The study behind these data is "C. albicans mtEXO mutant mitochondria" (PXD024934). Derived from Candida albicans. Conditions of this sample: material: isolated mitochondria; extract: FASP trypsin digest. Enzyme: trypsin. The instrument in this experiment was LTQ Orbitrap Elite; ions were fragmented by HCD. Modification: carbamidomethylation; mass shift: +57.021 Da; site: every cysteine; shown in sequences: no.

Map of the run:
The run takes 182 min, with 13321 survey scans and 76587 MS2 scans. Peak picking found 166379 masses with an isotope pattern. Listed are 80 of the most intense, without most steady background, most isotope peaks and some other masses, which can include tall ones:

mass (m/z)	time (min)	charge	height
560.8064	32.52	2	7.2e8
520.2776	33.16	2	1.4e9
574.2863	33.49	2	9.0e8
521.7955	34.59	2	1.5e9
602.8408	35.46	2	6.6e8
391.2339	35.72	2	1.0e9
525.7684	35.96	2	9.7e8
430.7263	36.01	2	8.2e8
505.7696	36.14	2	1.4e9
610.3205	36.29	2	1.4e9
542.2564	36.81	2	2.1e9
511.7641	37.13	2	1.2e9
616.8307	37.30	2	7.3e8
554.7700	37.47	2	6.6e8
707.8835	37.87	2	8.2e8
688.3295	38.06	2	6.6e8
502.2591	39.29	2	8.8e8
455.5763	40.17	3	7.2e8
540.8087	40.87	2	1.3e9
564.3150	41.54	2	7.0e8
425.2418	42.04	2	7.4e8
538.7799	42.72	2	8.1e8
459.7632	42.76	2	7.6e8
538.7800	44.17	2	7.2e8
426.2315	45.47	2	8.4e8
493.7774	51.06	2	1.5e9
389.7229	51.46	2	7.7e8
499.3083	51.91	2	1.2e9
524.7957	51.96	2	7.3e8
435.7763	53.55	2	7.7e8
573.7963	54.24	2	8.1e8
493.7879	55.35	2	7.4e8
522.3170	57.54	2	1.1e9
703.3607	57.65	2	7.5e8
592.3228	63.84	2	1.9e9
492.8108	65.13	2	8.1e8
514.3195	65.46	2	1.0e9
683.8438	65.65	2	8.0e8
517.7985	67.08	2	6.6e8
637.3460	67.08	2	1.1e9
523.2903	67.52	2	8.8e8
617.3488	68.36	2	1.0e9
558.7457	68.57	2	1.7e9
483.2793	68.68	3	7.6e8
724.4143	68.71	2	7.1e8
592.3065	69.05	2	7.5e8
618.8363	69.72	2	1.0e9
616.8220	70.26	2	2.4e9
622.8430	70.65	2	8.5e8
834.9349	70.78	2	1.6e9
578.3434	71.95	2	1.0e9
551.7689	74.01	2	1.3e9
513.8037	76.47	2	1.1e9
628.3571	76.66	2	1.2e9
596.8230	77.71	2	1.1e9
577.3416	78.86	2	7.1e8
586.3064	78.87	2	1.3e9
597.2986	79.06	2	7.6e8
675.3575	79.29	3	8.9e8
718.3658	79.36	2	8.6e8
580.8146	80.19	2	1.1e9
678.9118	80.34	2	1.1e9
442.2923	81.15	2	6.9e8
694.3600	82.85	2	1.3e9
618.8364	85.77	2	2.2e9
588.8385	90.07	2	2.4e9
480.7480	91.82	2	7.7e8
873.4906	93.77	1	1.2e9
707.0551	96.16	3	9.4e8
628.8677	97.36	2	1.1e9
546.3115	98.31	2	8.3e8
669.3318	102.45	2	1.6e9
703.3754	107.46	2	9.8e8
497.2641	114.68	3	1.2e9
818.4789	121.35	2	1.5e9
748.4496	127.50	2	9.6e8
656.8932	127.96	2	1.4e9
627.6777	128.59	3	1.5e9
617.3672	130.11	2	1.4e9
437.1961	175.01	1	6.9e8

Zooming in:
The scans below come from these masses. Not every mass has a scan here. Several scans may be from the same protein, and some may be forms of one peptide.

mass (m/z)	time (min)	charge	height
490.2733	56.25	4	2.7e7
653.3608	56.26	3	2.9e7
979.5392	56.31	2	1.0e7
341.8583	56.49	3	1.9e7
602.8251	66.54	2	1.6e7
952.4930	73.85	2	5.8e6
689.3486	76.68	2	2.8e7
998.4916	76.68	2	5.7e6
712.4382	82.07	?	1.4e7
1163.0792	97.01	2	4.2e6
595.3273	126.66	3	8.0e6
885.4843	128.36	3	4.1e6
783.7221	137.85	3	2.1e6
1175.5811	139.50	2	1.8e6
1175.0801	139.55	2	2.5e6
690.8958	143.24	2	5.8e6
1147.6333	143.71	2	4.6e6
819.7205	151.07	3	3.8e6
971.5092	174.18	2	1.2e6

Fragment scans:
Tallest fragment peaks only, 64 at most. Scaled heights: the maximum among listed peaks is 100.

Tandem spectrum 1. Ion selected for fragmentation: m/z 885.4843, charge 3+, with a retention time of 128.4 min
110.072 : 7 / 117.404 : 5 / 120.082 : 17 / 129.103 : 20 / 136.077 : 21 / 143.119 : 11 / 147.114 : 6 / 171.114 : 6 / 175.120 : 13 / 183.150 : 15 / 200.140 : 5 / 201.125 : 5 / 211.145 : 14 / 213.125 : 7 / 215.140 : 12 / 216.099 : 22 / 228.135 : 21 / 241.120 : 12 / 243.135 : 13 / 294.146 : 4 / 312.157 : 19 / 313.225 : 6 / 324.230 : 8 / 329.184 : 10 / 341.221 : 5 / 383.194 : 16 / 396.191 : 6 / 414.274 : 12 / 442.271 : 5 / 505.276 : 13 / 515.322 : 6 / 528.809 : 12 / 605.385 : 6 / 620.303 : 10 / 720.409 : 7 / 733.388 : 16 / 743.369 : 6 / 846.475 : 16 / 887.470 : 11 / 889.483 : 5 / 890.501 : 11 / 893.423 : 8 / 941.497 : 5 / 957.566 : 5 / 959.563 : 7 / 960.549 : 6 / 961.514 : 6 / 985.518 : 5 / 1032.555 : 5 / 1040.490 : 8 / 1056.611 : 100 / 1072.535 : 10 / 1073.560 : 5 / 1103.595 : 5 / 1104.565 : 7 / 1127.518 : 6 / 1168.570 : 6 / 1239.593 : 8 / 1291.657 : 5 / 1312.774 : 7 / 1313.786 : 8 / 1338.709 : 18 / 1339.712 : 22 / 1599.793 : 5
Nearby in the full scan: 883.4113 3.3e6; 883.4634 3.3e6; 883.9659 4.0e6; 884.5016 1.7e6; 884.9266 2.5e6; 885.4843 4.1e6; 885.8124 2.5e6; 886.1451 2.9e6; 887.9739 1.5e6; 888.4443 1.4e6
Fragment ions: imm H = 110.072, imm F = 120.082, y1 = 175.120, a3 = 200.140, b3 = 228.135, a4 = 313.225, int(LPL) = 324.230, int(NTL) = 329.184, b4 = 341.221, a5 = 414.274, b5 = 442.271, y4 = 505.276, y9^2 = 528.809, y5 = 620.303, y6 = 733.388, b15^2 = 743.369, y7 = 846.475, y8 = 959.563, b10 = 985.518, y9 = 1056.611
Best match: GGIITTSFHASPTNTLPLLIDQTTR 99%
Source protein: SAM complex subunit (SAM35, A0A1D8PFY3)

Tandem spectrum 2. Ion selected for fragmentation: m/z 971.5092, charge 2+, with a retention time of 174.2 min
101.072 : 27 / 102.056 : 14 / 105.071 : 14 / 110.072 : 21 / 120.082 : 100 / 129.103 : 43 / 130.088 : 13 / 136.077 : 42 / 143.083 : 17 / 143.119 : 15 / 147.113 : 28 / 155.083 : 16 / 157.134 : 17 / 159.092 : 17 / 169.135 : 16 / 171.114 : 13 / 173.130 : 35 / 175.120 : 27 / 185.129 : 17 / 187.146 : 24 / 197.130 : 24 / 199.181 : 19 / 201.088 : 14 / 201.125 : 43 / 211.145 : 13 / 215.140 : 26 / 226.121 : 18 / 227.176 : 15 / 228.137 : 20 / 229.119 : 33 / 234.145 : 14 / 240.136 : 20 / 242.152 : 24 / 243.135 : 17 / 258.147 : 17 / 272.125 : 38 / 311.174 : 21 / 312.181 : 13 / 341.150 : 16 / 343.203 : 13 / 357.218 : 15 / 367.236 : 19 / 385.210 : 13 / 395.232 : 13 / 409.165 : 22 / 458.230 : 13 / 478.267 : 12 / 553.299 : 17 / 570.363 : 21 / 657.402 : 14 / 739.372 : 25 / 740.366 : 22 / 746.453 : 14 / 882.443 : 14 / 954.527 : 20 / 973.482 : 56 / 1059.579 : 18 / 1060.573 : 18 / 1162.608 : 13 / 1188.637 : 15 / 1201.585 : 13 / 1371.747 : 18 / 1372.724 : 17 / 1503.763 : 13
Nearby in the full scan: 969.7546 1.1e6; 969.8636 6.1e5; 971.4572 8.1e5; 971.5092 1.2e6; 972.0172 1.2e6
Fragment ions: no assignments
Best match: no confident match

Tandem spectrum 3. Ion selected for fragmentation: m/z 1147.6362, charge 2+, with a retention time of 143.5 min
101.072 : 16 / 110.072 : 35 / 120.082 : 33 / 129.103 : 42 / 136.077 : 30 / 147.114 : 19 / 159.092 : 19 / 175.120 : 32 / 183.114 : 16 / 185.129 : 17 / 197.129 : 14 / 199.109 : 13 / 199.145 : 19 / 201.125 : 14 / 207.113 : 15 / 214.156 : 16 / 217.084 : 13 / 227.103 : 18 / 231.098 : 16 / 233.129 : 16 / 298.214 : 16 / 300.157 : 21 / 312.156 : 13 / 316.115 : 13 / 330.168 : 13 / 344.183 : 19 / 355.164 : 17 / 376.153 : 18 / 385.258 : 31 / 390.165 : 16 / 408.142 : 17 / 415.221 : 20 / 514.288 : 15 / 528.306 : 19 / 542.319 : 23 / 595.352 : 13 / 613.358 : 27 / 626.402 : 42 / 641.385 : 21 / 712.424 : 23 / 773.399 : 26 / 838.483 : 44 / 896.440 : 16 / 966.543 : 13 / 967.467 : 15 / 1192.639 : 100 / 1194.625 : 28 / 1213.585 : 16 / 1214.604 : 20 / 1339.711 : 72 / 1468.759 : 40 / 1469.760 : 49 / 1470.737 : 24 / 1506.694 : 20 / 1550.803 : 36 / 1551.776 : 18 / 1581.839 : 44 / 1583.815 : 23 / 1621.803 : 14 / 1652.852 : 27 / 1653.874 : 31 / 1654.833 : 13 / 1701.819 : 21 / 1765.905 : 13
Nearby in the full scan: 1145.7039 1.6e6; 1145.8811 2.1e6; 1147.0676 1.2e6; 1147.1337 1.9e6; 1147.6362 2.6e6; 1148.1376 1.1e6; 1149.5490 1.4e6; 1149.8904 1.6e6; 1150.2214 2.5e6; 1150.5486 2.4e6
Fragment ions: imm Q = 101.072, imm F = 120.082, y1 = 175.120, b2 = 199.145, b3 = 298.214, int(VTE-18) = 312.156, int(VTE) = 330.168, int(TEL) = 344.183, int(PEQ) = 355.164, y3 = 385.258, int(TELA) = 415.221, b5 = 528.306, y5 = 626.402, b6 = 641.385, b7 = 712.424, y7 = 838.483, y8 = 966.543, y10 = 1192.639, y11 = 1339.711, y12 = 1468.759, y12 isotope = 1469.760, y13 = 1581.839
Best match: VVVTELALEFPEQPDLQPIR via the M+1 peak 99%
Source protein: Rho GDP-dissociation inhibitor (RDI1, Q5AND4)

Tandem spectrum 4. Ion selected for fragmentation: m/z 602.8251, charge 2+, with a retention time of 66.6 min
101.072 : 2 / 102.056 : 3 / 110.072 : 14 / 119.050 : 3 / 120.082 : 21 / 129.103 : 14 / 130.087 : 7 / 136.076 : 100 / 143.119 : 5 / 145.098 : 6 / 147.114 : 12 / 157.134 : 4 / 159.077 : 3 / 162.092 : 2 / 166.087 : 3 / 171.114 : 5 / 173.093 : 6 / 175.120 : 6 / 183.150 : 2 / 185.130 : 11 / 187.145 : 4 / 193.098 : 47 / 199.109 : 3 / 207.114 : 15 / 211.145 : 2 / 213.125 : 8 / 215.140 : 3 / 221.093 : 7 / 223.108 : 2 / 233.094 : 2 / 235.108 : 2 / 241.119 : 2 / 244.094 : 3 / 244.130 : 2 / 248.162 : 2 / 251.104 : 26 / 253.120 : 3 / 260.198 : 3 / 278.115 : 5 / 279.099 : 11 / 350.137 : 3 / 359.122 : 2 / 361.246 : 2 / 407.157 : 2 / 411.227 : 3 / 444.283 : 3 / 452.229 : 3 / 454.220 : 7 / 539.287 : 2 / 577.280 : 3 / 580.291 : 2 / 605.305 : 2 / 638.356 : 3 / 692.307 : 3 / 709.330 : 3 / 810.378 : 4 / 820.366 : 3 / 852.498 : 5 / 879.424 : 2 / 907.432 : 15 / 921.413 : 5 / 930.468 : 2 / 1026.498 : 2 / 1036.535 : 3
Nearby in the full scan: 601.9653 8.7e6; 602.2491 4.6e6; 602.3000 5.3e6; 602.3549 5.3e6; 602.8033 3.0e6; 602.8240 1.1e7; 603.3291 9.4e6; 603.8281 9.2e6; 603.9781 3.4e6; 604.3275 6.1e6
Fragment ions: imm Q = 101.072, imm E = 102.056, imm Y = 136.076, a2 = 157.134, y1 = 175.120, b2 = 185.130, int(GYG) = 278.115, y4 = 452.229, y8^2 = 454.220, y5 = 580.291, y6-17 = 692.307, y6 = 709.330, y7 = 810.378, y8 = 907.432
Best match: LALPTEQGYGR 99%
Source protein: SAM complex subunit (SAM35, A0A1D8PFY3)

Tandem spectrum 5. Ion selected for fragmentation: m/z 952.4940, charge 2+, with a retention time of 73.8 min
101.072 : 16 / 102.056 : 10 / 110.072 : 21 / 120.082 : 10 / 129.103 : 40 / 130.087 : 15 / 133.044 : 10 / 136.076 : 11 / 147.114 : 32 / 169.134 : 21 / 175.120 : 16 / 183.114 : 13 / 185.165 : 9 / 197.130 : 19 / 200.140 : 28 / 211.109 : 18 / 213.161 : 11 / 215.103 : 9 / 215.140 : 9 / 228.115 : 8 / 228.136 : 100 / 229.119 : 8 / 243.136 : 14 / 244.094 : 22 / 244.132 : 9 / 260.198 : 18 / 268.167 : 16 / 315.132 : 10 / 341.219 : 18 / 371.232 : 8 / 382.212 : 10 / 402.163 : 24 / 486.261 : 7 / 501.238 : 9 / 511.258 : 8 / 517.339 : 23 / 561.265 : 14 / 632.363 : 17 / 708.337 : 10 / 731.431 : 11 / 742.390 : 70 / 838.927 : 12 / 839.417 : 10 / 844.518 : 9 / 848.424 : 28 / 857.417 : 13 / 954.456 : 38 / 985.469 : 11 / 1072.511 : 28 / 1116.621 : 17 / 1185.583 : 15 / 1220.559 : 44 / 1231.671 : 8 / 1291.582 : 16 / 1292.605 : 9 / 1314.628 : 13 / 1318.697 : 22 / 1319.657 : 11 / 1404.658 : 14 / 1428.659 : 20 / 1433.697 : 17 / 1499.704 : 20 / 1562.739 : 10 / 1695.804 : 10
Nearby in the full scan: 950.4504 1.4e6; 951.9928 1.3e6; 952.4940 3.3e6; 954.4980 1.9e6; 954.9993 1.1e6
Fragment ions: imm E = 102.056, y1-18 = 129.103, y1-17 = 130.087, y1 = 147.114, a2 = 200.140, b2-17 = 211.109, b2 = 228.136, y2 = 260.198, b3 = 341.219, y3-18 = 371.232, int(DKEI) = 486.261, y4 = 517.339, y5 = 632.363, y6 = 731.431, y7 = 844.518, y10 = 1116.621, y11 = 1231.671, y12 = 1318.697, y13 = 1433.697, y14 = 1562.739
Best match: INLEDSDGNTIVDKEIK via the M+1 peak 99%
Source protein: Rho GDP-dissociation inhibitor (RDI1, Q5AND4)

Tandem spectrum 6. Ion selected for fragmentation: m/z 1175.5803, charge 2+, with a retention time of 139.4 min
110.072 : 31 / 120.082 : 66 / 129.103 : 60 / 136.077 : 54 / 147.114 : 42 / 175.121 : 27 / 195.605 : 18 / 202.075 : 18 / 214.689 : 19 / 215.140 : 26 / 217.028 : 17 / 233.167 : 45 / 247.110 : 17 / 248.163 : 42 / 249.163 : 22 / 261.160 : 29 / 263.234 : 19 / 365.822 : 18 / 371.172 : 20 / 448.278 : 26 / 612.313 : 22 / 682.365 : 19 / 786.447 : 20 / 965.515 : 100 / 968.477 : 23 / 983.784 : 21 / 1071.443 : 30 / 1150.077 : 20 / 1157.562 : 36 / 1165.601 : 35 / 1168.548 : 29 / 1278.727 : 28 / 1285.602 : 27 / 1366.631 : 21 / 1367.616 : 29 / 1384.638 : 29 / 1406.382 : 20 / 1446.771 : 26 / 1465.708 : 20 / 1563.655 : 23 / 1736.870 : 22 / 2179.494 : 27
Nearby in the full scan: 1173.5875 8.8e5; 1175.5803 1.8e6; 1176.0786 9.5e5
Fragment ions: imm H = 110.072, imm F = 120.082, y1-18 = 129.103, y1 = 147.114, int(LT) = 215.140, a2 = 233.167, y2 = 248.163, b2 = 261.160, int(PWS) = 371.172, y4 = 448.278, y8 = 965.515, b9 = 1071.443, y11 = 1278.727, b12-18 = 1366.631, b12-17 = 1367.616, b12 = 1384.638
Best match: FIDDDDNVHLTVPWSFSITK via the M+1 peak 90%
Source protein: Rho GDP-dissociation inhibitor (RDI1, Q5AND4)

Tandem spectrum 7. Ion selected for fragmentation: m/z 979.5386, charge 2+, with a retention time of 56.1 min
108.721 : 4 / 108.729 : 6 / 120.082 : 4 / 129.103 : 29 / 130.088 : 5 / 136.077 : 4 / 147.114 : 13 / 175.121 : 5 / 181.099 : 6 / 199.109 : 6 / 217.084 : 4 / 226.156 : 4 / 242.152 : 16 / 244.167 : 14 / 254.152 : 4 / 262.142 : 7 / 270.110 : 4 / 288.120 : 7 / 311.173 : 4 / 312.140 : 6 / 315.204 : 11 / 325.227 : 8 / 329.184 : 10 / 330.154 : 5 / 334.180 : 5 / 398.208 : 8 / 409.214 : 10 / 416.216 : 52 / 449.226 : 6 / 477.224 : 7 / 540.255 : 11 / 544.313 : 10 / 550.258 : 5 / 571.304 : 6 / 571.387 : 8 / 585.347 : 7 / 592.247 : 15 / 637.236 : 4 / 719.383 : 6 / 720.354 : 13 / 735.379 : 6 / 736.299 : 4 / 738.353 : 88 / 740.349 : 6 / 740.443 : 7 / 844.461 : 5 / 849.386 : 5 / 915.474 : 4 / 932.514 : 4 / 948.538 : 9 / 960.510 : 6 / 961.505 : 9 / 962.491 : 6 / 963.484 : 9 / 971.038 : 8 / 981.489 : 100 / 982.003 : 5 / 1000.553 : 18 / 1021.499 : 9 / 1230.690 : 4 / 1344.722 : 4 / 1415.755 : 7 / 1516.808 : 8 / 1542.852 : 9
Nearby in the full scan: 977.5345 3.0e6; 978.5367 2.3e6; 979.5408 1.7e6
Fragment ions: y1-18 = 129.103, y1-17 = 130.088, imm Y = 136.077, y1 = 147.114, a3 = 244.167, b3-18 = 254.152, y2 = 262.142, int(PGD) = 270.110, int(TAD) = 288.120, b4-18 = 311.173, int(PVK) = 325.227, b4 = 329.184, y4-18 = 398.208, y4 = 416.216, y5 = 544.313, int(PYPVK) = 585.347, y9 = 1000.553, y12 = 1344.722, y13 = 1415.755, y14 = 1516.808, b15 = 1542.852
Best match: ASLGLTADTKPYPVKPGDK 99%
Source protein: Rho GDP-dissociation inhibitor (RDI1, Q5AND4)

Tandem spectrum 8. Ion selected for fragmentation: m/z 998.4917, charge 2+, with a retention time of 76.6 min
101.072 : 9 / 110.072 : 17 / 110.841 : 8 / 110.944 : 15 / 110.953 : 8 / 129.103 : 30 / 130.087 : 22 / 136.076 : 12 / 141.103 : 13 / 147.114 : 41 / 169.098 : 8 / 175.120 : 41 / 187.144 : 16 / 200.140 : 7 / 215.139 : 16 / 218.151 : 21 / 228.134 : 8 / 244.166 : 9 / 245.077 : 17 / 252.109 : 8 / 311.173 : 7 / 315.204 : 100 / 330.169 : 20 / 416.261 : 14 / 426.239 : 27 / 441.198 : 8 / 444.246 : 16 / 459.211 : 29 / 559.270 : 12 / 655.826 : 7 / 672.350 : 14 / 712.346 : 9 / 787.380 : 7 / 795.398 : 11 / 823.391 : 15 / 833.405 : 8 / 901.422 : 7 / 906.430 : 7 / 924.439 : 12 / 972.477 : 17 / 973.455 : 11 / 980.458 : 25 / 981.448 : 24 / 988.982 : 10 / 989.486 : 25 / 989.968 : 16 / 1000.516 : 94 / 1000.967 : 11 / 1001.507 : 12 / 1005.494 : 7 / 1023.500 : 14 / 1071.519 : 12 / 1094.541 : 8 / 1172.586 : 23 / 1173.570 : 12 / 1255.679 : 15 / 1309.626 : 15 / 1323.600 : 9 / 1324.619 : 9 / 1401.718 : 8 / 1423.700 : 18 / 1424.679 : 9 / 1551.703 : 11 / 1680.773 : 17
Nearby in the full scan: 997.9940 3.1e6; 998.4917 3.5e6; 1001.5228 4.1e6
Fragment ions: imm H = 110.072, y1-18 = 129.103, y1-17 = 130.087, int(PA-28) = 141.103, y1 = 147.114, int(PA) = 169.098, a2 = 187.144, y2-18 = 200.140, b2 = 215.139, y2 = 218.151, int(IN) = 228.134, int(DE) = 245.077, int(NH) = 252.109, y3 = 315.204, b3 = 330.169, y4-18 = 426.239, b4-18 = 441.198, y4 = 444.246, b4 = 459.211, y5 = 559.270, y6 = 672.350, y13^2 = 712.346, y7 = 787.380, a7 = 795.398, b7 = 823.391, y15^2 = 833.405, y8 = 901.422, b8-18 = 906.430, b8 = 924.439, y9 = 972.477, p-18^2 = 988.982, p-17^2 = 989.486, b9-18 = 1005.494, b9 = 1023.500, y10 = 1071.519, b10 = 1094.541, y11 = 1172.586, y12 = 1309.626, b12 = 1323.600, y13 = 1423.700, b14 = 1551.703, b15 = 1680.773
Best match: TLDEINHTVANDLDEPAK via the M+1 peak 99%
Source protein: SAM complex subunit (SAM35, A0A1D8PFY3)

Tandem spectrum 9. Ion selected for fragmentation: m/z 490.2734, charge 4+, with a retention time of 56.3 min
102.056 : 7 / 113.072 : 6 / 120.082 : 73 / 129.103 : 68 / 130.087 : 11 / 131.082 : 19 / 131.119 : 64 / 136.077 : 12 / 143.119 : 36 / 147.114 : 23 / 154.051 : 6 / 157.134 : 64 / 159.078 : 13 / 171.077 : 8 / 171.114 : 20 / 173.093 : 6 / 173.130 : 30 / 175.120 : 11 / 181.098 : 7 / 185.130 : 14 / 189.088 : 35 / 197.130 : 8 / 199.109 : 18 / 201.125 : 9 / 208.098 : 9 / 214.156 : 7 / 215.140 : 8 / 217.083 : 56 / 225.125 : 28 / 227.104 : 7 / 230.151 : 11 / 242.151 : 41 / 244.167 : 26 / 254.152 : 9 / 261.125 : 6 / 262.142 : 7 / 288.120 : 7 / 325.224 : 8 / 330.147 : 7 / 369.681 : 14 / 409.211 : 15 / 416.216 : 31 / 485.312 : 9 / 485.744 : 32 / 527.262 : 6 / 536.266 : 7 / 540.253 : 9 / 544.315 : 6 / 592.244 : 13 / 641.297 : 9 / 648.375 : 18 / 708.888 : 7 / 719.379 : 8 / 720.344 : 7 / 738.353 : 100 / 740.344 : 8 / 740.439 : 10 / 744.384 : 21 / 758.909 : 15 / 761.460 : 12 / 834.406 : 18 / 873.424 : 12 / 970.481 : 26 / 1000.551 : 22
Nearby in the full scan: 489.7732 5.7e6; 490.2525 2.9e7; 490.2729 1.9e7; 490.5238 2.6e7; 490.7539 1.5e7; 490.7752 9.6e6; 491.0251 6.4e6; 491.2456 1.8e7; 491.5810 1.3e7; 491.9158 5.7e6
Same neutral mass as scan 7, at another charge and at about the same time. Shared peaks include scan 7's y1, y2, y4, y5 and y9.
Fragment ions: y1-18 = 129.103, y1-17 = 130.087, a2 = 131.082, imm Y = 136.077, y1 = 147.114, b2 = 159.078, a3 = 244.167, b3-18 = 254.152, y2 = 262.142, y4 = 416.216, y5 = 544.315, y7 = 740.439, y14^2 = 758.909, y9 = 1000.551
Best match: ASLGLTADTKPYPVKPGDK 90%
Source protein: Rho GDP-dissociation inhibitor (RDI1, Q5AND4)
Looks chimeric with: LQPTMFDK (2+), giving b2 = 242.151, y3 = 409.211, y4 = 540.253, y5 = 641.297, y6 = 738.353

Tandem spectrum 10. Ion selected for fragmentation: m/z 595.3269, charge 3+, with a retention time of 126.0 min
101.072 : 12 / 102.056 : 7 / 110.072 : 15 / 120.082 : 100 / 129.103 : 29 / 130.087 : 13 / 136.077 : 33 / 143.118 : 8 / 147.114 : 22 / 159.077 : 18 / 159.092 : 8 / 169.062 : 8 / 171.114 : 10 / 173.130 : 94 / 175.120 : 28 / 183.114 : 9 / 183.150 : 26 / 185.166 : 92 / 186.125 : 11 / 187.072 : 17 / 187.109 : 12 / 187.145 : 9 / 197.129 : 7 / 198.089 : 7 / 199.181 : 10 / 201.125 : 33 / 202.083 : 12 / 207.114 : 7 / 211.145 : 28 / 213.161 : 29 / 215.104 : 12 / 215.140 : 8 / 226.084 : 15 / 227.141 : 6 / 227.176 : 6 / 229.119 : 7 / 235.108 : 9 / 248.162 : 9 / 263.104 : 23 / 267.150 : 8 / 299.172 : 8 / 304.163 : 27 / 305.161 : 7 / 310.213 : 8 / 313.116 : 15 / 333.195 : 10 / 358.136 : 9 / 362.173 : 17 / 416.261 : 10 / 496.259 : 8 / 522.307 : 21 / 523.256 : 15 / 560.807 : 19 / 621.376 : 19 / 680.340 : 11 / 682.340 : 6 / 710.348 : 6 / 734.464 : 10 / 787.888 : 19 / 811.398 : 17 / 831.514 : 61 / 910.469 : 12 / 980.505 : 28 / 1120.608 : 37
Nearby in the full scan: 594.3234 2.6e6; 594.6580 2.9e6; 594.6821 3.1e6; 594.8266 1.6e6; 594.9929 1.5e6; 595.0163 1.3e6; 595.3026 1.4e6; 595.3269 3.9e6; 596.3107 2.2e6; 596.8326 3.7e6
Fragment ions: imm E = 102.056, imm F = 120.082, imm Y = 136.077, a2 = 173.130, y1 = 175.120, b2-18 = 183.114, b2 = 201.125, y2 = 304.163, int(VPL) = 310.213, int(FDV) = 362.173, y9^2 = 560.807, y5 = 710.348, y6 = 811.398, y7 = 910.469, y9 = 1120.608
Best match: SLFDVVPLVTYKDER via the M+3 peak 99%
Source protein: SAM complex subunit (SAM35, A0A1D8PFY3)

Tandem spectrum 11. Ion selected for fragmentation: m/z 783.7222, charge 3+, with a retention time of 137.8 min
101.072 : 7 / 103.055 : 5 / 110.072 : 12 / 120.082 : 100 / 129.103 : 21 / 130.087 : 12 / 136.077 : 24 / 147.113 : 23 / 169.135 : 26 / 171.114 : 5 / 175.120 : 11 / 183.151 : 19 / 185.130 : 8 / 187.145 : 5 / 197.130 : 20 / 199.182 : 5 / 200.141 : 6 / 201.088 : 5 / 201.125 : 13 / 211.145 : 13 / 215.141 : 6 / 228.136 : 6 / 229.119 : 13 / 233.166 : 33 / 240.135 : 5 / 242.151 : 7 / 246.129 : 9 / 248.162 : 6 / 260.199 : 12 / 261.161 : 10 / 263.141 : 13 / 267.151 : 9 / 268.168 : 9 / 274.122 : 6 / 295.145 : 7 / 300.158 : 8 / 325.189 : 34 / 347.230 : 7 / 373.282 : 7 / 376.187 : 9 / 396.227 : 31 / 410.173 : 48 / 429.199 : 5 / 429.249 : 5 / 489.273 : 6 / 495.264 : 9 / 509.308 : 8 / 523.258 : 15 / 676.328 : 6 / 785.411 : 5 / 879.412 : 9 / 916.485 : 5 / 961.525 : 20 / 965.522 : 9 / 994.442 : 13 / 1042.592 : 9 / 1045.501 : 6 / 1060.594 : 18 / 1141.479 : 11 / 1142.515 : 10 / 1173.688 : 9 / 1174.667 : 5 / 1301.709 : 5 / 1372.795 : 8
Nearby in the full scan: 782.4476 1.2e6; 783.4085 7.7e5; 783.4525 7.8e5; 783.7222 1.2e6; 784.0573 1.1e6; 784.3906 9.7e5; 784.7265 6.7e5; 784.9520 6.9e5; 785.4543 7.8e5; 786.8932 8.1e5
Fragment ions: imm H = 110.072, imm F = 120.082, y1-18 = 129.103, y1-17 = 130.087, y1 = 147.113, a2 = 233.166, y2 = 248.162, b2 = 261.161, b3 = 376.187, y8 = 965.522
Best match: FIDDDDNVHLTVPWSFSITK 90%
Source protein: Rho GDP-dissociation inhibitor (RDI1, Q5AND4)

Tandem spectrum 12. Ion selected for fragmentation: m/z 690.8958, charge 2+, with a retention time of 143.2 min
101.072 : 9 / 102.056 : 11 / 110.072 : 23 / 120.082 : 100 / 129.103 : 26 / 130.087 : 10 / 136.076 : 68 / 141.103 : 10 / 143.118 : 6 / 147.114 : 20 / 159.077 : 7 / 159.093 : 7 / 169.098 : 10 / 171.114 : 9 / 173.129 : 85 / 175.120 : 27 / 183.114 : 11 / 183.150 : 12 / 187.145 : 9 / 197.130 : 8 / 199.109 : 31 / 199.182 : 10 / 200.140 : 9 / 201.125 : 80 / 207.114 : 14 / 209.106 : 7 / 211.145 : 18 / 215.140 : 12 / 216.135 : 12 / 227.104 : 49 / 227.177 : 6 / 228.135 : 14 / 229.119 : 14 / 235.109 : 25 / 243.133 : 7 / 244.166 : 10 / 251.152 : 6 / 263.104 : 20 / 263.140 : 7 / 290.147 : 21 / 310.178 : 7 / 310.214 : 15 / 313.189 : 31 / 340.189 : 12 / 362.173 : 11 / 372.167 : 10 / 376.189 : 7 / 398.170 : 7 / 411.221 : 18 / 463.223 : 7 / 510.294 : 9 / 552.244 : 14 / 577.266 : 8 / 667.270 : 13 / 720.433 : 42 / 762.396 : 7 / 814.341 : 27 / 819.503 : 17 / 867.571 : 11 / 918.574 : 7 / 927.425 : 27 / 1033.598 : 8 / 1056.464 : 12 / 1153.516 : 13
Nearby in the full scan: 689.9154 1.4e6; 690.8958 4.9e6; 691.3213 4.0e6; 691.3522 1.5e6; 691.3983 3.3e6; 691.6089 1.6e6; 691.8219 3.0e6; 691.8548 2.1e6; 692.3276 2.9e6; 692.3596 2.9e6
Fragment ions: imm F = 120.082, y1-18 = 129.103, y1-17 = 130.087, imm Y = 136.076, y1 = 147.114, a2 = 173.129, b2-18 = 183.114, int(PL-28) = 183.150, int(VP) = 197.130, b2 = 201.125, int(PL) = 211.145, int(FD-28) = 235.109, int(FD) = 263.104, y2 = 310.178, int(VPL) = 310.214, int(FDV) = 362.173, int(LFD) = 376.189, b4 = 463.223, y4 = 510.294, y6 = 720.433, y7 = 819.503, y8 = 918.574, y9 = 1033.598
Best match: SLFDVVPLVTYK 99%
Source protein: SAM complex subunit (SAM35, A0A1D8PFY3)
Looks chimeric with: DLPELFDFDDR (2+), giving y1 = 175.120, b2 = 229.119, y2 = 290.147, y4 = 552.244, y5 = 667.270, y6 = 814.341, y7 = 927.425, y8 = 1056.464, y9 = 1153.516

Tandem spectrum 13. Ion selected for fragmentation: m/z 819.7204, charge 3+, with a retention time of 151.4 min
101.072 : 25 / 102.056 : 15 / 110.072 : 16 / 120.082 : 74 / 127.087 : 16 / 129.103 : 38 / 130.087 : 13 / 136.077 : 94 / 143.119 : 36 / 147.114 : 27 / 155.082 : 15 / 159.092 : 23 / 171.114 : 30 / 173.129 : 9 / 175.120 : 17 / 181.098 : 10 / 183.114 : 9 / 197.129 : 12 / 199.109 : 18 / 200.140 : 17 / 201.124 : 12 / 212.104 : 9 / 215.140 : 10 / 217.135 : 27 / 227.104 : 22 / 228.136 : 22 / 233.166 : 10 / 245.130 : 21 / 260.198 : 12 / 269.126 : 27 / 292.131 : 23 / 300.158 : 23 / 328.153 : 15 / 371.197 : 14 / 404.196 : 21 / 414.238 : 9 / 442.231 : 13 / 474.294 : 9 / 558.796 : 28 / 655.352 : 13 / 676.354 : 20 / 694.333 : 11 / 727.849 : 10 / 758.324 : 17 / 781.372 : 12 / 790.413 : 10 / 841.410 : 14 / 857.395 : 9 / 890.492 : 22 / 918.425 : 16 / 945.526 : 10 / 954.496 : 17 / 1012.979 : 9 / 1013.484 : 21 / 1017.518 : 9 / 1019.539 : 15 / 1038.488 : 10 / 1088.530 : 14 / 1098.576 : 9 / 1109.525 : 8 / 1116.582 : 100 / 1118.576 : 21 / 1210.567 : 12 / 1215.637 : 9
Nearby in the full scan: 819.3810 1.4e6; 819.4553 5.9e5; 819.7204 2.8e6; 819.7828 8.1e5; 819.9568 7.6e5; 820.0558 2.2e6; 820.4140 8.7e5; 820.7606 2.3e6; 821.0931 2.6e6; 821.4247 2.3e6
Fragment ions: imm E = 102.056, imm H = 110.072, imm F = 120.082, a2 = 127.087, y1-18 = 129.103, y1-17 = 130.087, imm Y = 136.077, y1 = 147.114, b2 = 155.082, b3 = 269.126, y6 = 781.372, y7 = 918.425, y17^2 = 1012.979, y17^2 isotope = 1013.484, y9 = 1088.530
Best match: GPNYPFSEEFTVAVHNVFNCK via the M+1 peak 85%
Source protein: SAM complex subunit (SAM35, A0A1D8PFY3)

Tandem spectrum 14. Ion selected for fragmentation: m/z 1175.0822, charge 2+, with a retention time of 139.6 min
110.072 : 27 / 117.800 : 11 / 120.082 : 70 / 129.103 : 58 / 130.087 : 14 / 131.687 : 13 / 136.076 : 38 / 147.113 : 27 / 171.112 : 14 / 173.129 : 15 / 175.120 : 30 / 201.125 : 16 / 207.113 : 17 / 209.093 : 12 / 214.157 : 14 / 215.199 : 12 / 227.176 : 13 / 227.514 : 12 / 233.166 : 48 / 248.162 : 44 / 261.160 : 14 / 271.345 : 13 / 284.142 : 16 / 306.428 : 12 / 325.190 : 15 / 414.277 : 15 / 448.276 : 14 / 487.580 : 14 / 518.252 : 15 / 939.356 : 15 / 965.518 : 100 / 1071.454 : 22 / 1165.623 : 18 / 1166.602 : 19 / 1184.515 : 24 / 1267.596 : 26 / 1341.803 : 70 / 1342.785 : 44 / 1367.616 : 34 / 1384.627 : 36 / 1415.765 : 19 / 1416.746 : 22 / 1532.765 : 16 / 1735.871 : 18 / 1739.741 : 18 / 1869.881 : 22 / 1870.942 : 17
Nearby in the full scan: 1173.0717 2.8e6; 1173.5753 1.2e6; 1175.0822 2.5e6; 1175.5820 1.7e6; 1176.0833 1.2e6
Same neutral mass as scan 11, in a different charge state, but 2 min later. The peaks in common include that scan's b2, y1, y2 and y8.
Fragment ions: imm H = 110.072, imm F = 120.082, y1-18 = 129.103, y1-17 = 130.087, y1 = 147.113, a2 = 233.166, y2 = 248.162, b2 = 261.160, y4 = 448.276, y8 = 965.518, b9 = 1071.454, y10 = 1165.623, b10 = 1184.515, b12-17 = 1367.616, b12 = 1384.627, y12 = 1415.765
Best match: FIDDDDNVHLTVPWSFSITK 90%
Source protein: Rho GDP-dissociation inhibitor (RDI1, Q5AND4)

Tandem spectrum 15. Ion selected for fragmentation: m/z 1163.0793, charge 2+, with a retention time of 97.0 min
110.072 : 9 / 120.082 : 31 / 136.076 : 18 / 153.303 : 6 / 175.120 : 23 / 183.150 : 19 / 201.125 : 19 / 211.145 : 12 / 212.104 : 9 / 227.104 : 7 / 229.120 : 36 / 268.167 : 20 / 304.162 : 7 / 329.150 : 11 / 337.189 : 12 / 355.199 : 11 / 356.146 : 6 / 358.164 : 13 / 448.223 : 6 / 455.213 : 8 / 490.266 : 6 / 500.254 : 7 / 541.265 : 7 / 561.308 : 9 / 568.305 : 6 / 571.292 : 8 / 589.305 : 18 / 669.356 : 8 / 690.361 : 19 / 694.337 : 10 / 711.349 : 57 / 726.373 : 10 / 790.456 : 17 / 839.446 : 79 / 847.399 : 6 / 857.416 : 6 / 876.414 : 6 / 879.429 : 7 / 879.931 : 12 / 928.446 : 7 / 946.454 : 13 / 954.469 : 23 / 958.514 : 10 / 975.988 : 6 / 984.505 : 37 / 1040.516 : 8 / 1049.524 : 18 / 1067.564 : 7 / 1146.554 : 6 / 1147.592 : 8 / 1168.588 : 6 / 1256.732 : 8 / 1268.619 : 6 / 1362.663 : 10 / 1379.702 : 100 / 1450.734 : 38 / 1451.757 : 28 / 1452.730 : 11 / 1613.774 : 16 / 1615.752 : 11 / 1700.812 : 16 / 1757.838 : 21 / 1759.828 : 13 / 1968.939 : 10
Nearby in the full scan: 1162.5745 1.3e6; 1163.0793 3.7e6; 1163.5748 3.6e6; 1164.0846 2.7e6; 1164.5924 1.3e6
Fragment ions: imm F = 120.082, imm Y = 136.076, y1 = 175.120, int(PL-28) = 183.150, a2 = 201.125, int(PL) = 211.145, int(PN) = 212.104, int(EP) = 227.104, b2 = 229.120, int(PLG) = 268.167, y2 = 304.162, int(PLGS) = 355.199, int(EEP) = 356.146, b3 = 358.164, b4 = 455.213, int(PNTID) = 541.265, b5 = 568.305, int(PNTIDK) = 669.356, y11^2 = 690.361, b7-18 = 694.337, y5 = 711.349, y6 = 839.446, b8-18 = 857.416, y15^2 = 879.429, y15^2 isotope = 879.931, b9-18 = 928.446, b9 = 946.454, y7 = 954.469, y17-17^2 = 975.988, y17^2 = 984.505, y18-17^2 = 1040.516, y8-18 = 1049.524, y8 = 1067.564, y9 = 1168.588, y11-17 = 1362.663, y11 = 1379.702, y12 = 1450.734, y13 = 1613.774, y14 = 1700.812, y15 = 1757.838
Best match: VEEPLGSYAPNTIDKPFYER 99%
Source protein: Rho GDP-dissociation inhibitor (RDI1, Q5AND4)

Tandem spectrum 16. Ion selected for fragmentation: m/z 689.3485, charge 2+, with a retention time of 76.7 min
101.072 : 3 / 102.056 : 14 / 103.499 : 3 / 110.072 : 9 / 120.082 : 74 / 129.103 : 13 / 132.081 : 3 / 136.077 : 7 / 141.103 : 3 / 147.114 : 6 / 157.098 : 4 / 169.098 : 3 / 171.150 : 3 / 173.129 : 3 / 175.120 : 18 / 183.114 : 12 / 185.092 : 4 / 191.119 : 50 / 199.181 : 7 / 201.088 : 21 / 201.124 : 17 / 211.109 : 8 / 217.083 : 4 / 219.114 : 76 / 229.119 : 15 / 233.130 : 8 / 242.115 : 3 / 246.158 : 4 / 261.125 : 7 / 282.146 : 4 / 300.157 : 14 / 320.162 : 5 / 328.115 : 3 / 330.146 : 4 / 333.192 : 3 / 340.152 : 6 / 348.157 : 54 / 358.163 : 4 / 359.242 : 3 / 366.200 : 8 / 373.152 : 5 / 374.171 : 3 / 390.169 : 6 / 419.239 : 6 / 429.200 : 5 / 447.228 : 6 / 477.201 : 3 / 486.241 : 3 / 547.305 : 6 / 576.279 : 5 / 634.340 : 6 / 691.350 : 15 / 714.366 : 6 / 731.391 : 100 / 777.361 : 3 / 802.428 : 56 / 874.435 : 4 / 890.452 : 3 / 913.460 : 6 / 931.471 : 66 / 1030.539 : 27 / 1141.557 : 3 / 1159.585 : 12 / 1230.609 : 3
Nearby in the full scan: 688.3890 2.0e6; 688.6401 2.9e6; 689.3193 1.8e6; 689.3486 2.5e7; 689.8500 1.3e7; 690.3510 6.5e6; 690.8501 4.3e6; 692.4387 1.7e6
Fragment ions: imm E = 102.056, imm F = 120.082, int(AP-28) = 141.103, int(PS-28) = 157.098, int(AP) = 169.098, y1 = 175.120, int(PS) = 185.092, a2 = 191.119, int(AE) = 201.088, int(EV-28) = 201.124, int(EV-18) = 211.109, b2 = 219.114, int(EV) = 229.119, int(PSG) = 242.115, y2 = 246.158, int(AEV-18) = 282.146, int(AEV) = 300.157, a3 = 320.162, b3-18 = 330.146, int(EVE-18) = 340.152, b3 = 348.157, int(EVE) = 358.163, y3 = 359.242, y7^2 = 366.200, int(AEVE) = 429.200, b4 = 447.228, int(PSGMI) = 486.241, y5 = 547.305, y6 = 634.340, y7-17 = 714.366, y7 = 731.391, y8 = 802.428, y9-18 = 913.460, y9 = 931.471, y10 = 1030.539, y11 = 1159.585
Best match: FAEVEAPSGMIAR 99%
Source protein: Rho GDP-dissociation inhibitor (RDI1, Q5AND4)

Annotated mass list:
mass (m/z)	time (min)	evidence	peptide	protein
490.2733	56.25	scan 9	ASLGLTADTKPYPVKPGDK	RDI1
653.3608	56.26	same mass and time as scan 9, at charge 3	ASLGLTADTKPYPVKPGDK	RDI1
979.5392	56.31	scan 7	ASLGLTADTKPYPVKPGDK	RDI1
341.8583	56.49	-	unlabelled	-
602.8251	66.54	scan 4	LALPTEQGYGR	SAM35
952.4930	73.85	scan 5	INLEDSDGNTIVDKEIK via the M+1 peak	RDI1
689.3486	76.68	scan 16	FAEVEAPSGMIAR	RDI1
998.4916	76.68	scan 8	TLDEINHTVANDLDEPAK via the M+1 peak	SAM35
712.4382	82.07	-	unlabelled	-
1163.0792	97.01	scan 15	VEEPLGSYAPNTIDKPFYER	RDI1
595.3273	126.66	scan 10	SLFDVVPLVTYKDER via the M+3 peak	SAM35
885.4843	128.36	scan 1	GGIITTSFHASPTNTLPLLIDQTTR	SAM35
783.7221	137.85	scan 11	FIDDDDNVHLTVPWSFSITK	RDI1
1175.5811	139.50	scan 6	FIDDDDNVHLTVPWSFSITK via the M+1 peak	RDI1
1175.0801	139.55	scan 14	FIDDDDNVHLTVPWSFSITK	RDI1
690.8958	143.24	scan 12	SLFDVVPLVTYK	SAM35
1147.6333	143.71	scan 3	VVVTELALEFPEQPDLQPIR via the M+1 peak	RDI1
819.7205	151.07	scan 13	GPNYPFSEEFTVAVHNVFNCK via the M+1 peak	SAM35
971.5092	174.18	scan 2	unlabelled	-

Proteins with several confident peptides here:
- Scans 1, 4, 8, 10, 12 and 13: 6 peptides of SAM complex subunit (SAM35, A0A1D8PFY3). These scans cover residues 9-23, 28-48 and 71-124 of its 251 residues.
- Scans 3, 5, 6, 7, 9, 11, 14, 15 and 16: 6 peptides of Rho GDP-dissociation inhibitor (RDI1, Q5AND4). These scans cover residues 44-62, 65-101, 142-161, 163-175 and 184-203 of its 203 residues.